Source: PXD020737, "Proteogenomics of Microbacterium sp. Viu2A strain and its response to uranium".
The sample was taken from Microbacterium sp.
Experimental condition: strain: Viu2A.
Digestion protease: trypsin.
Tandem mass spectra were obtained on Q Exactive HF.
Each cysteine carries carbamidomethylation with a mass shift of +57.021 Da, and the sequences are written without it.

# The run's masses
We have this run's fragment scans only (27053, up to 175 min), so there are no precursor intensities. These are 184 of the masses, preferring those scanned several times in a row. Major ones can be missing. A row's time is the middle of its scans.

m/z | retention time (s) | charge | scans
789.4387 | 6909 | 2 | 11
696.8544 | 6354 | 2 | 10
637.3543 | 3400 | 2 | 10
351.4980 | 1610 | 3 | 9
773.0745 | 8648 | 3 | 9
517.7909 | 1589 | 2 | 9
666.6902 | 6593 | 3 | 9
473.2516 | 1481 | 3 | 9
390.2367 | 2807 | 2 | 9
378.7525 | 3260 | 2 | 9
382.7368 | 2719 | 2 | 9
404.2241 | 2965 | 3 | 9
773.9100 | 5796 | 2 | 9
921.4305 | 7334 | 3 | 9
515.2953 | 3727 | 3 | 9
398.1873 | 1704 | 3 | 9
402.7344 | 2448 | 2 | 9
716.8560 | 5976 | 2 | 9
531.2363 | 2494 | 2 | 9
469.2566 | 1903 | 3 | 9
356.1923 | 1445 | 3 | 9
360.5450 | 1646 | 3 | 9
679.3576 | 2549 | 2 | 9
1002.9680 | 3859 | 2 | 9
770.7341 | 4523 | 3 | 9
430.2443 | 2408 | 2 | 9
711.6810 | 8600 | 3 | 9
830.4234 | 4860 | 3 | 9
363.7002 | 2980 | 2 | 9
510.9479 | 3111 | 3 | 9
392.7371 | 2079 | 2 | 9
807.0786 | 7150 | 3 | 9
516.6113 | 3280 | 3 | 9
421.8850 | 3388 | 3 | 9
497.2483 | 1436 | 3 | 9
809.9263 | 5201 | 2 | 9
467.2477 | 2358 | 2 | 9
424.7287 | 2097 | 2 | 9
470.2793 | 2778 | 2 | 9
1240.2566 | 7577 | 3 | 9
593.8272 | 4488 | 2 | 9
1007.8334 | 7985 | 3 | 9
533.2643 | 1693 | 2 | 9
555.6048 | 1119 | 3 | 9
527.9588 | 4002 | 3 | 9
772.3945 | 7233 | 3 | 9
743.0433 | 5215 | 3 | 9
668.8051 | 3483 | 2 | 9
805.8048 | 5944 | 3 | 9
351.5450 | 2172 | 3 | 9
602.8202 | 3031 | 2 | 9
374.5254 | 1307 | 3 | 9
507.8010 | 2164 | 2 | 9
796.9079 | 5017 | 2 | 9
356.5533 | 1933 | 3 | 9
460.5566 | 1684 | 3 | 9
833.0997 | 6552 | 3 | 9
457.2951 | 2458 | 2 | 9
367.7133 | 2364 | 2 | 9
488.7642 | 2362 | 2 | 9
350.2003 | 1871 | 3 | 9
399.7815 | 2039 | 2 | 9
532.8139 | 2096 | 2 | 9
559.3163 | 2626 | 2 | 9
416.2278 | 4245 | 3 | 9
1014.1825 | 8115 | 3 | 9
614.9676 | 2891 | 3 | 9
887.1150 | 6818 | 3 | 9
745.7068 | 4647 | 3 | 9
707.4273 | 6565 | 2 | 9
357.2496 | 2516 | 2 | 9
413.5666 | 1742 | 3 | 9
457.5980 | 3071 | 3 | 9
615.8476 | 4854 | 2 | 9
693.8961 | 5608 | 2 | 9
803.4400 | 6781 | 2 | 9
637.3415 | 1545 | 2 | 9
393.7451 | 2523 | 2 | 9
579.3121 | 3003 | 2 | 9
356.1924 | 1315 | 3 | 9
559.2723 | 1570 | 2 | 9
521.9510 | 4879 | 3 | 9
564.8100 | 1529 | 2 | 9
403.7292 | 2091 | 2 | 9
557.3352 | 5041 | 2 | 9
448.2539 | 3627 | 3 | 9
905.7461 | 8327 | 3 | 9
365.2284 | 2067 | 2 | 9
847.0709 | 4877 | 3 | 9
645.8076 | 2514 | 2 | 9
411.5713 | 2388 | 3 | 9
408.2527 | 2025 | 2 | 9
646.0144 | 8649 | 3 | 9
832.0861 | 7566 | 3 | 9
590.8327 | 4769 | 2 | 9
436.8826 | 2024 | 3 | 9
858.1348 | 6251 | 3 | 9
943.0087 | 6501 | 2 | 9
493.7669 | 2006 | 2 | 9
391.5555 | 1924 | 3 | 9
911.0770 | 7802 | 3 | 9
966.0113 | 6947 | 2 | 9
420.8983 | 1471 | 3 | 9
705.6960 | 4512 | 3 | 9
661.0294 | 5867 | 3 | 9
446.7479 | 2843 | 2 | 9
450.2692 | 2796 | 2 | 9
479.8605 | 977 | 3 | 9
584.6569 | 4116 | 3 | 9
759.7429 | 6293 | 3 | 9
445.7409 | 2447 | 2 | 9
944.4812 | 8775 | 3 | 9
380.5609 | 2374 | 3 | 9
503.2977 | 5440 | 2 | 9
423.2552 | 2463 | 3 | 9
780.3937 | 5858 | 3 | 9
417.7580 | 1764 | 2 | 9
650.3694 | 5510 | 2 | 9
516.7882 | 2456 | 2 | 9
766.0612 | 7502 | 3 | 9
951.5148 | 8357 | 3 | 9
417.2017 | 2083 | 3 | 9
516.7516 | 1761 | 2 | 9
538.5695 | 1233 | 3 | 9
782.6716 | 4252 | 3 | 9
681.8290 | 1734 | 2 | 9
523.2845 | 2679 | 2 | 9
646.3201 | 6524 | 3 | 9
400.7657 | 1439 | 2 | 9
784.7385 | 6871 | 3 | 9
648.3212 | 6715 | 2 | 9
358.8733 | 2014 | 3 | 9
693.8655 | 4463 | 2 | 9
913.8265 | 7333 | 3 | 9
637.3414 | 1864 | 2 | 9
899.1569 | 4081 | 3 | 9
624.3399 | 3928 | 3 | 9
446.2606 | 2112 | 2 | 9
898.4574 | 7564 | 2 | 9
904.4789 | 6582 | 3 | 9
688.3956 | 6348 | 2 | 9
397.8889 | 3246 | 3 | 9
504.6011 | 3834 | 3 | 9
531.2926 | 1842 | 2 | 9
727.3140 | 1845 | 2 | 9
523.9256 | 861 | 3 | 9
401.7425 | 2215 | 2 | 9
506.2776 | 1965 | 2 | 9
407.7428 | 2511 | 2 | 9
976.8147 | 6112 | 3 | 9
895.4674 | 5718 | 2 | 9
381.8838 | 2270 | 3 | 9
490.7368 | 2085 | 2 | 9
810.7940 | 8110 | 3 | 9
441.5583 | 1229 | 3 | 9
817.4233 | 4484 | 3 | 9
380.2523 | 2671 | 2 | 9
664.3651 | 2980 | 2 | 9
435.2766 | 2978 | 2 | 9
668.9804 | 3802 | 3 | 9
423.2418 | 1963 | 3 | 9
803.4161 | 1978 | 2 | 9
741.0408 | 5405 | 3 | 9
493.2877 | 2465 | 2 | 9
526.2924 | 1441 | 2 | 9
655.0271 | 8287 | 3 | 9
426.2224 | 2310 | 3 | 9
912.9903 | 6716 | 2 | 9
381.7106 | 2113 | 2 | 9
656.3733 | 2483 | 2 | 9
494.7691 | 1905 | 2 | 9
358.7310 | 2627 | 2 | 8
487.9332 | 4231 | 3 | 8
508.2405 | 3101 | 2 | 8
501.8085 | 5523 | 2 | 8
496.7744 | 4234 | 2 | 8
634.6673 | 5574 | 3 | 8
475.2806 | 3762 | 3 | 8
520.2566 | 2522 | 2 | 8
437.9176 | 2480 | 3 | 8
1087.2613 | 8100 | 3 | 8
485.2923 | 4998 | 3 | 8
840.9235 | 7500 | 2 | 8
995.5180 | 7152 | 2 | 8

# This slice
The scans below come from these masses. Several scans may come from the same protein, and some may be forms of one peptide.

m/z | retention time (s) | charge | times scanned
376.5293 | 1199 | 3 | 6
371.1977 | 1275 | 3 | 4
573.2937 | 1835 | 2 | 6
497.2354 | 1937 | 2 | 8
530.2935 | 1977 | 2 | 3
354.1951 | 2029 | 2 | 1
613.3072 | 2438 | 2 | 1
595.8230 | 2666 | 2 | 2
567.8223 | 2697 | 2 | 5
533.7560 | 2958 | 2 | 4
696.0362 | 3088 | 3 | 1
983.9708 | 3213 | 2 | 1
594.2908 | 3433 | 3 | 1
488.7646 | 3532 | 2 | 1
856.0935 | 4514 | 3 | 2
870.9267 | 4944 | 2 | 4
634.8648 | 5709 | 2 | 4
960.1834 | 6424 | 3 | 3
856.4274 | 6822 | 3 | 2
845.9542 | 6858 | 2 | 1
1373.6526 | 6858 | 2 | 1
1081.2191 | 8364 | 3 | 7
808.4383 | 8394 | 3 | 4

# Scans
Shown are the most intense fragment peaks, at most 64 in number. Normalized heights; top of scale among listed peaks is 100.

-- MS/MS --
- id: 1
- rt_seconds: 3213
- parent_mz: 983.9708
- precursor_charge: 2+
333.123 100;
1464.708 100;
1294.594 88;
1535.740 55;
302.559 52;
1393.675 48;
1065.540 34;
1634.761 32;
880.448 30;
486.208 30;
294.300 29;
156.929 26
Assigned peaks: {"880.448": "y8", "1065.540": "y10 +GQ", "1294.594": "y12 +ND", "1393.675": "y13 +V", "1464.708": "y14 +A", "1535.740": "y15 +A", "333.123": "b3 +NAM[+15.9949]", "486.208": "b5-NH3"}
Peptide candidates:
1. NAM[+15.9949]VAAVNDGQVVEGGYTR (confidence 90%)

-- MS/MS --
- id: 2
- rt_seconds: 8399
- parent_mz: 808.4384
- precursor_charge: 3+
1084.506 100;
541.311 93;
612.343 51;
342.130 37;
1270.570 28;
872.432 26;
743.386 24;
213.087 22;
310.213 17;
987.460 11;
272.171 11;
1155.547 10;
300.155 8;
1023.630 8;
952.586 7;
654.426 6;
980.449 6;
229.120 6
Assigned peaks: -
Peptide candidates: not identified

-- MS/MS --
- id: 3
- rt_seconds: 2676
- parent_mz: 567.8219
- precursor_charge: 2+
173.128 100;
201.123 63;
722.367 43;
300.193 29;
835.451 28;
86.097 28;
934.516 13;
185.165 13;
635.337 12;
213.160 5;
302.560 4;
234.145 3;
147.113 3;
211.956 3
Assigned peaks: {"147.113": "y1 +K", "234.145": "y2 +S", "635.337": "y7", "722.367": "y8 +S", "835.451": "y9 +I", "934.516": "y10 +V", "201.123": "b2 +SI", "300.193": "b3 +V", "173.128": "a2", "185.165": "int. IV-CO", "213.160": "int. IV", "86.097": "L/I immonium"}
Peptide candidates:
1. SIVISGGSSLSK (confidence 99%)

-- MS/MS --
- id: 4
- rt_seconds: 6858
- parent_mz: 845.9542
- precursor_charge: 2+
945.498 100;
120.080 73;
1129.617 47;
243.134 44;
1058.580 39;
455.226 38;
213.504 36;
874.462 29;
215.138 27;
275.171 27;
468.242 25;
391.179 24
Assigned peaks: {"275.171": "y3 +AGK", "874.462": "y9", "945.498": "y10 +A", "1058.580": "y11 +L", "1129.617": "y12 +A", "243.134": "b2 +EL", "215.138": "a2", "120.080": "F immonium"}
Peptide candidates:
1. ELFTAALADVQASVAGK (confidence 90%)

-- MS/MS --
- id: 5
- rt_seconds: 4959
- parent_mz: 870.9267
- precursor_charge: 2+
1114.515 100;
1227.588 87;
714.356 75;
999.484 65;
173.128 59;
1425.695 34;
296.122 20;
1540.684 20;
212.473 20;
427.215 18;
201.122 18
Assigned peaks: {"714.356": "y5", "999.484": "y8 +EGV", "1114.515": "y9 +D", "1227.588": "y10 +L", "1425.695": "y12 +PT", "201.122": "b2 +TV", "427.215": "y7-NH3(2+)", "173.128": "a2"}
Peptide candidates:
1. TVDPTLDEGVYTQFR (confidence 75%)
2. SIDPTLDEGVYTQFR (confidence 15%)
The fragments do not clearly separate these candidates.

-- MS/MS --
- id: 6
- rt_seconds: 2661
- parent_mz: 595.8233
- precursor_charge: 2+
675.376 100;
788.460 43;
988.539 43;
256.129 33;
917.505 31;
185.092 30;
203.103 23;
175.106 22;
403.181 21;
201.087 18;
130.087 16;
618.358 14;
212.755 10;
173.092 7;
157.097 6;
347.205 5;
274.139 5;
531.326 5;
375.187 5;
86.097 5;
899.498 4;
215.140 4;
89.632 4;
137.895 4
Assigned peaks: {"347.205": "y3 +TAR", "531.326": "y5 +AI", "618.358": "y6 +S", "675.376": "y7 +G", "788.460": "y8 +I", "917.505": "y9 +E", "988.539": "y10 +A", "203.103": "b2 +TT", "274.139": "b3 +A", "403.181": "b4 +E", "899.498": "y9-H2O", "185.092": "b2-H2O", "256.129": "b3-H2O", "175.106": "a2", "375.187": "a4", "173.092": "int. TA", "201.087": "int. AE", "215.140": "int. IT", "86.097": "L/I immonium"}
Peptide candidates:
1. TTAEIGSAITAR (confidence 99%)

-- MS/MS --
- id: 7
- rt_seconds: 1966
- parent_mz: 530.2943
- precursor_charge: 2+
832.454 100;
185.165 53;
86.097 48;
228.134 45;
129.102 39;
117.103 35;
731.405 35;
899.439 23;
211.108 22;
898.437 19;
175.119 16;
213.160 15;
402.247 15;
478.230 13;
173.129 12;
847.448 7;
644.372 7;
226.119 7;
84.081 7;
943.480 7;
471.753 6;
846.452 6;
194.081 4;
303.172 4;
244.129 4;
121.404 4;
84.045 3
Assigned peaks: {"175.119": "y1 +R", "402.247": "y3 +QV", "644.372": "y5 +LE", "731.405": "y6 +S", "832.454": "y7 +T", "228.134": "b2 +VQ", "943.480": "y8-NH3", "471.753": "y8-H2O(2+)", "211.108": "b2-NH3", "84.045": "E-H2O immonium", "86.097": "L/I immonium"}
Peptide candidates:
1. VQTSLEQVR (confidence 99%)

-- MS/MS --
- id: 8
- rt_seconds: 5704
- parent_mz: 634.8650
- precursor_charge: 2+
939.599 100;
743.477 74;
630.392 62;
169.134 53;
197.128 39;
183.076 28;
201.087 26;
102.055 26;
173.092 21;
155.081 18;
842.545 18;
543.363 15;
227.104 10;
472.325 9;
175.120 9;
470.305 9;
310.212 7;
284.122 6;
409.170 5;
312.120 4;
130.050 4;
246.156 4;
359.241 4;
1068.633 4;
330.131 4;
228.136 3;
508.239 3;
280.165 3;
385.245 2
Assigned peaks: {"175.120": "y1 +R", "246.156": "y2 +A", "359.241": "y3 +L", "472.325": "y4 +L", "543.363": "y5 +A", "630.392": "y6 +S", "743.477": "y7 +I", "842.545": "y8 +V", "939.599": "y9 +P", "470.305": "y9(2+)", "1068.633": "y10 +E", "201.087": "b2 +EA", "330.131": "b3 +E", "183.076": "b2-H2O", "312.120": "b3-H2O", "409.170": "b4-H2O", "508.239": "b5-H2O", "102.055": "a1", "173.092": "a2", "169.134": "int. PV-CO", "197.128": "int. PV", "227.104": "int. EP", "310.212": "int. PVI", "385.245": "int. ISAL"}
Peptide candidates:
1. EAEPVISALLAR (confidence 99%)

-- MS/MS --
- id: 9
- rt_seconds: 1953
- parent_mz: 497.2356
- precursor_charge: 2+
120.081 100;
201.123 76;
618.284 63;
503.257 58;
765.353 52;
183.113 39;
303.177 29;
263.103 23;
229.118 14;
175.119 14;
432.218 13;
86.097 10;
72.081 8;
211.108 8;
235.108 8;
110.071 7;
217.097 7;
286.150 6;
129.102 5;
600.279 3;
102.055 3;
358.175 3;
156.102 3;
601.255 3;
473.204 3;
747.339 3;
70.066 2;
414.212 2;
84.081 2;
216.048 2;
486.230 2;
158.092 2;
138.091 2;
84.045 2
Assigned peaks: {"175.119": "y1 +R", "303.177": "y2 +Q", "432.218": "y3 +E", "503.257": "y4 +A", "618.284": "y5 +D", "765.353": "y6 +F", "229.118": "b2 +EV", "158.092": "y1-NH3", "286.150": "y2-NH3", "414.212": "y3-H2O", "486.230": "y4-NH3", "600.279": "y5-H2O", "601.255": "y5-NH3", "747.339": "y6-H2O", "211.108": "b2-H2O", "358.175": "b3-H2O", "473.204": "b4-H2O", "102.055": "a1", "201.123": "a2", "235.108": "int. FD-CO", "263.103": "int. FD", "72.081": "V immonium", "84.045": "E-H2O immonium", "120.081": "F immonium"}
Peptide candidates:
1. EVFDAEQR (confidence 99%)

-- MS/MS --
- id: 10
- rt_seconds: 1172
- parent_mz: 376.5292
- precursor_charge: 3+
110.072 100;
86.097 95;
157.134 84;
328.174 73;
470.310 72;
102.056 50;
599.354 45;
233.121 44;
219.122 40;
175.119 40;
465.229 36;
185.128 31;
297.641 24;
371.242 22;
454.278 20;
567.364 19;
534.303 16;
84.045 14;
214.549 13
Assigned peaks: {"175.119": "y1 +R", "534.303": "y4 +VM[+15.9949]I", "328.174": "b3 +RGN", "465.229": "b4 +H", "233.121": "b4(2+)", "297.641": "b5(2+) +E", "371.242": "y3-CH4SO", "470.310": "y4-CH4SO", "599.354": "y5-CH4SO", "84.045": "E-H2O immonium", "86.097": "L/I immonium", "102.056": "E immonium", "110.072": "H immonium"}
Peptide candidates:
1. RGNHEVM[+15.9949]IR (confidence 99%)

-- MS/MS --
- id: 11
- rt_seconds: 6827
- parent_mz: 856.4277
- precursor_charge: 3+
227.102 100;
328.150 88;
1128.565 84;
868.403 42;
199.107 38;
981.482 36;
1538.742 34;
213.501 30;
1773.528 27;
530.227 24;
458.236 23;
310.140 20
Assigned peaks: {"458.236": "y4", "868.403": "y7 +HCL", "981.482": "y8 +I", "1128.565": "y9 +F", "310.140": "int. TPE-H2O", "328.150": "int. TPE", "530.227": "int. PETMA"}
Peptide candidates:
1. VTPETMALADPEAIFIHCLPADR (confidence 60%)
2. something else (confidence 40%)

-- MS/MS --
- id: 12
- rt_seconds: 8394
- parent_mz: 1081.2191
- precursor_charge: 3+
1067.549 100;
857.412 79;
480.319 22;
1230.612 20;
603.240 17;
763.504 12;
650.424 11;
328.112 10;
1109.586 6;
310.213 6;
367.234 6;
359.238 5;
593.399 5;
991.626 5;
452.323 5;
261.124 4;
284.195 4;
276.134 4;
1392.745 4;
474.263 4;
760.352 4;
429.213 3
Assigned peaks: -
Peptide candidates: not identified

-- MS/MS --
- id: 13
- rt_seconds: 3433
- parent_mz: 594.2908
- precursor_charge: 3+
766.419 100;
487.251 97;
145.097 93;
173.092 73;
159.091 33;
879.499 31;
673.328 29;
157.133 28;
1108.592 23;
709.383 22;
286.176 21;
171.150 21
Assigned peaks: {"709.383": "y6", "879.499": "y8 +AV", "173.092": "b2 +TA", "286.176": "b3 +L", "145.097": "a2"}
Peptide candidates:
1. TALAGEDDEAVKTAFDK (confidence 90%)

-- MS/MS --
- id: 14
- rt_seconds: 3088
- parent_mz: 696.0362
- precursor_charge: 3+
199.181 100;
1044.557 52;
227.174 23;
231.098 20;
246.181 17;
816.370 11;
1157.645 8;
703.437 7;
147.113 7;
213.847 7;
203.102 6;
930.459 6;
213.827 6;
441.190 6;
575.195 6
Assigned peaks: {"147.113": "y1 +K", "246.181": "y2 +V", "703.437": "y6", "1044.557": "y9 +PED", "1157.645": "y10 +L", "930.459": "y16(2+)", "227.174": "b2 +LI", "199.181": "a2", "203.102": "int. TE-CO", "231.098": "int. TE"}
Peptide candidates:
1. LITENDDKLPEDVKTEVK (confidence 90%)

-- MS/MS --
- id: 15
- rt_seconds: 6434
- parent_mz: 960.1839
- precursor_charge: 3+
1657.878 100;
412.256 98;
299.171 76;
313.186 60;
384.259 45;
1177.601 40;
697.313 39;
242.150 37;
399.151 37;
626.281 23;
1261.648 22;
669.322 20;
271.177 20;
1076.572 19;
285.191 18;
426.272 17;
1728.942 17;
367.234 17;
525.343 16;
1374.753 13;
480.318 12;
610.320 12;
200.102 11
Assigned peaks: {"610.320": "y5", "1261.648": "y12", "1374.753": "y13 +L", "1657.878": "y16 +PSV", "1728.942": "y17 +A", "1177.601": "y24(2+)", "242.150": "b3 +IGA", "313.186": "b4 +A", "412.256": "b5 +V", "525.343": "b6 +I", "285.191": "a4", "384.259": "a5", "200.102": "int. GAA", "299.171": "int. GAAV", "367.234": "int. VIPG", "399.151": "int. PGED"}
Peptide candidates:
1. IGAAVIPGEDGGIAPSVLGGSHLSIFNTTK (confidence 90%)

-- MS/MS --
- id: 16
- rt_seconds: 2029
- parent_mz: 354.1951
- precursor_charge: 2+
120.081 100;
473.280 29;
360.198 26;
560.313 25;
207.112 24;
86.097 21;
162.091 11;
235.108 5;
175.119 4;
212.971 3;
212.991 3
Assigned peaks: {"175.119": "y1 +R", "360.198": "y4 +GAG", "473.280": "y5 +L", "560.313": "y6 +S", "235.108": "b2 +FS", "207.112": "a2", "86.097": "L/I immonium", "120.081": "F immonium"}
Peptide candidates:
1. FSLGAGR (confidence 99%)

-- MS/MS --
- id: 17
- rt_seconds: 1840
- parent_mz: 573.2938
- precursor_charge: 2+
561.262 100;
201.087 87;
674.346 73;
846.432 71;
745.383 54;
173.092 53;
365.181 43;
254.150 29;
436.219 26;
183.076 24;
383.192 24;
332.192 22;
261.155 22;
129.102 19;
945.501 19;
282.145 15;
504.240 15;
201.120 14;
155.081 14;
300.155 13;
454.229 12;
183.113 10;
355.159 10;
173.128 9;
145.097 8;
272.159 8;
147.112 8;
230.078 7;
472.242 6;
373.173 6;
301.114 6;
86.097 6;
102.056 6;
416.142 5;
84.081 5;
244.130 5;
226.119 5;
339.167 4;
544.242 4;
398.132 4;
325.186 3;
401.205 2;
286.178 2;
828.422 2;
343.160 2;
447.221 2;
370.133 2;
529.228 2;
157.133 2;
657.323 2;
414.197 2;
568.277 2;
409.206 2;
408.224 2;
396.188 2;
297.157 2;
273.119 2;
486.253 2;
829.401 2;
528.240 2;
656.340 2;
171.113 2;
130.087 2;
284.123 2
Assigned peaks: {"147.112": "y1 +K", "261.155": "y2 +N", "332.192": "y3 +A", "447.221": "y4 +D", "504.240": "y5 +G", "561.262": "y6 +G", "674.346": "y7 +L", "745.383": "y8 +A", "846.432": "y9 +T", "945.501": "y10 +V", "201.087": "b2 +EA", "300.155": "b3 +V", "401.205": "b4 +T", "472.242": "b5 +A", "129.102": "y1-H2O", "130.087": "y1-NH3", "244.130": "y2-NH3", "544.242": "y6-NH3", "656.340": "y7-H2O", "657.323": "y7-NH3", "828.422": "y9-H2O", "829.401": "y9-NH3", "183.076": "b2-H2O", "282.145": "b3-H2O", "383.192": "b4-H2O", "454.229": "b5-H2O", "102.056": "a1", "173.092": "a2", "272.159": "a3", "171.113": "int. AV", "230.078": "int. GGD", "286.178": "int. TAL", "301.114": "int. DAN", "343.160": "int. LGGD", "84.081": "K-NH3 immonium", "86.097": "L/I immonium"}
Peptide candidates:
1. EAVTALGGDANK (confidence 99%)

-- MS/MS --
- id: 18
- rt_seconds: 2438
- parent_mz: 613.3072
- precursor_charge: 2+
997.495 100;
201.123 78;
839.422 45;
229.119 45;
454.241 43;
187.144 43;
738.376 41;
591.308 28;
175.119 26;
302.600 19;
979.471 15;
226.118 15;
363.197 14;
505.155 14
Assigned peaks: {"175.119": "y1 +R", "363.197": "y3 +TS", "591.308": "y5 +VE", "738.376": "y6 +F", "839.422": "y7 +T", "997.495": "y9 +GT", "229.119": "b2 +VE", "979.471": "y9-H2O", "201.123": "a2"}
Peptide candidates:
1. VEGTTFVETSR (confidence 99%)

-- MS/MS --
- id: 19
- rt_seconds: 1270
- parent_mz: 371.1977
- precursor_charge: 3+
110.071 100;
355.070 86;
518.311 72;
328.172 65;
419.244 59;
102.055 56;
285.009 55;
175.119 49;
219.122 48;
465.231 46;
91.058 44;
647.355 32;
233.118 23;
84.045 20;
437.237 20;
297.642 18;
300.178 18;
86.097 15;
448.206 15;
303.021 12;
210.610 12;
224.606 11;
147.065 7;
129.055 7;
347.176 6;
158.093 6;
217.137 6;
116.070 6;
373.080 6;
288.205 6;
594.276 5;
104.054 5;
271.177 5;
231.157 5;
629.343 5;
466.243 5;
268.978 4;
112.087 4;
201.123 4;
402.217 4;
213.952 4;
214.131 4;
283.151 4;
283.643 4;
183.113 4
Against scan 10, the neutral mass is about 15.99 Da lighter. Recurring here: scan 10's b3, b4, b4(2+), b5(2+) and y1. Moved by the same mass: scan 10's y4 to 518.311.
Assigned peaks: {"175.119": "y1 +R", "288.205": "y2 +I", "419.244": "y3 +M", "518.311": "y4 +V", "647.355": "y5 +E", "214.131": "b2 +RG", "328.172": "b3 +N", "465.231": "b4 +H", "233.118": "b4(2+)", "594.276": "b5 +E", "297.642": "b5(2+)", "347.176": "b6(2+) +V", "158.093": "y1-NH3", "271.177": "y2-NH3", "402.217": "y3-NH3", "629.343": "y5-H2O", "448.206": "b4-NH3", "224.606": "b4-NH3(2+)", "300.178": "a3", "437.237": "a4", "84.045": "E-H2O immonium", "86.097": "L/I immonium", "102.055": "E immonium", "104.054": "M immonium", "110.071": "H immonium", "112.087": "R-NH3 immonium"}
Peptide candidates:
1. RGNHEVMIR (confidence 99%)

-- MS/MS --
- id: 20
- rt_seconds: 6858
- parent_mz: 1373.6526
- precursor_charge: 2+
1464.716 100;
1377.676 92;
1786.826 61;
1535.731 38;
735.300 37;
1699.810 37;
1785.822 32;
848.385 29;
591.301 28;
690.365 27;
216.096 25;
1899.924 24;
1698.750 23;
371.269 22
Assigned peaks: {"591.301": "y5", "690.365": "y6 +V", "1377.676": "y13", "1464.716": "y14 +S", "1535.731": "y15 +A", "1785.822": "y17 +SY", "216.096": "b2 +SQ", "735.300": "b6", "848.385": "b7 +I", "1786.826": "y17 M+1"}
Peptide candidates:
1. SQFEQDILSYASPSTSDSIVDLESK (confidence 90%)

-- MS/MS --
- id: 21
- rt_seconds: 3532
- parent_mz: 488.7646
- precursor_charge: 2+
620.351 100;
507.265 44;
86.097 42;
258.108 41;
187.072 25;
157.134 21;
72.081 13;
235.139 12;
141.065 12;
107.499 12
Assigned peaks: {"507.265": "y4", "620.351": "y5 +I", "187.072": "b2 +AD", "258.108": "b3 +A", "72.081": "V immonium", "86.097": "L/I immonium"}
Peptide candidates:
1. ADAVINAFR (confidence 99%)

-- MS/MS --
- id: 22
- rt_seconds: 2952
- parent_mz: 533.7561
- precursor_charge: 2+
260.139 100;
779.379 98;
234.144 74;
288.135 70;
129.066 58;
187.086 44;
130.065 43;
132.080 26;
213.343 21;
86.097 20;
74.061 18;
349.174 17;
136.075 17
Assigned peaks: {"234.144": "y2 +SK", "349.174": "y3 +D", "779.379": "y7", "288.135": "b2 +TW", "74.061": "a1", "260.139": "a2", "86.097": "L/I immonium"}
Peptide candidates:
1. TWTSELDSK (confidence 90%)

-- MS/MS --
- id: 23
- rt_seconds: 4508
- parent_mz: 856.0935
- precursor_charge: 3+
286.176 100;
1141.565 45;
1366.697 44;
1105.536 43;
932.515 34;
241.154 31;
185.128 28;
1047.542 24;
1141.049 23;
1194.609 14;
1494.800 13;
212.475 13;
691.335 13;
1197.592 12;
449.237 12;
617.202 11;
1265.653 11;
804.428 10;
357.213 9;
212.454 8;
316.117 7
Assigned peaks: {"449.237": "y4", "691.335": "y6 +NQ", "804.428": "y7 +L", "932.515": "y8 +K", "1047.542": "y9 +D", "1194.609": "y10 +F", "1265.653": "y11 +A", "1366.697": "y12 +T", "1494.800": "y13 +K", "1105.536": "y20(2+)", "1141.049": "y21(2+) +A", "1197.592": "y22(2+) +L", "286.176": "b3 +TAL", "357.213": "b4 +A", "185.128": "int. AL"}
Peptide candidates:
1. TALAGEDDEAVKTAFDKLNQSQSK (confidence 99%)

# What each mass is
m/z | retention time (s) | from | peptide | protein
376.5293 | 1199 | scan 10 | RGNHEVM[+15.9949]IR | Aconitate hydratase A (A0AAD3X587)
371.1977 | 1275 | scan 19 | RGNHEVMIR | Aconitate hydratase A (A0AAD3X587)
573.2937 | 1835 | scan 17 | EAVTALGGDANK | Aconitate hydratase A (A0AAD3X587)
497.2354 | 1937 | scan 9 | EVFDAEQR | Catalase (A0ACD4B5A3)
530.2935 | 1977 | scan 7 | VQTSLEQVR | ABC transporter ATP-binding protein (A0AAD3X309)
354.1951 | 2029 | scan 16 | FSLGAGR | leuB
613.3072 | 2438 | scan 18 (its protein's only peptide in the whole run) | VEGTTFVETSR | Glycosyltransferase family 2 protein (A0ACD4B2E6) (rests on one peptide)
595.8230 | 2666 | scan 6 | TTAEIGSAITAR | leuB
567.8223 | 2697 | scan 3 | SIVISGGSSLSK | dnaK
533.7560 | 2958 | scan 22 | TWTSELDSK | Sugar ABC transporter substrate-binding protein (A0AAD3ZYE5)
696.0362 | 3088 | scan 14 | LITENDDKLPEDVKTEVK | dnaK
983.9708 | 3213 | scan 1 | NAM[+15.9949]VAAVNDGQVVEGGYTR | Aconitate hydratase A (A0AAD3X587)
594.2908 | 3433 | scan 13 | TALAGEDDEAVKTAFDK | dnaK
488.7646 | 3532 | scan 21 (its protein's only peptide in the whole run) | ADAVINAFR | PadR family transcriptional regulator (A0ACD4B7I6) (rests on one peptide)
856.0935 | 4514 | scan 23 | TALAGEDDEAVKTAFDKLNQSQSK | dnaK
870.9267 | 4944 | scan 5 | TVDPTLDEGVYTQFR (uncertain) | -
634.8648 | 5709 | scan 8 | EAEPVISALLAR | Purine-nucleoside phosphorylase (A0ACD4BA13)
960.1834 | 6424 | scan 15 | IGAAVIPGEDGGIAPSVLGGSHLSIFNTTK | Sugar ABC transporter substrate-binding protein (A0AAD3ZYE5)
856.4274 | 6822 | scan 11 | VTPETMALADPEAIFIHCLPADR (uncertain) | argF, if the peptide is right
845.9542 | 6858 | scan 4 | ELFTAALADVQASVAGK | Acetylornithine transaminase (A0AAD3X1Z7)
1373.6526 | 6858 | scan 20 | SQFEQDILSYASPSTSDSIVDLESK | Aconitate hydratase A (A0AAD3X587)
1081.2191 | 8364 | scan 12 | no label | -
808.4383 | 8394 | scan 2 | no label | -

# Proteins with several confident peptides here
- Scans 1, 10, 17, 19 and 20: 4 peptides of Aconitate hydratase A (F6W70_08850, A0AAD3X587, Microbacterium maritypicum). These scans cover residues 101-112, 387-411, 748-756 and 766-784 of its 944 residues.
- Scans 3, 13, 14 and 23: 4 peptides of Molecular chaperone DnaK (dnaK, A0ACD4B5A9, Microbacterium maritypicum). These scans cover residues 474-485, 525-542 and 550-573 of its 621 residues.
- Scans 6 and 16: 2 peptides of 3-isopropylmalate dehydrogenase (leuB, A0AAD4A025, Microbacterium maritypicum). These scans cover residues 43-49 and 335-346 of its 347 residues.
- Scans 15 and 22: 2 peptides of Sugar ABC transporter substrate-binding protein (F6W70_13475, A0AAD3ZYE5, Microbacterium maritypicum). These scans cover residues 221-229 and 293-322 of its 429 residues.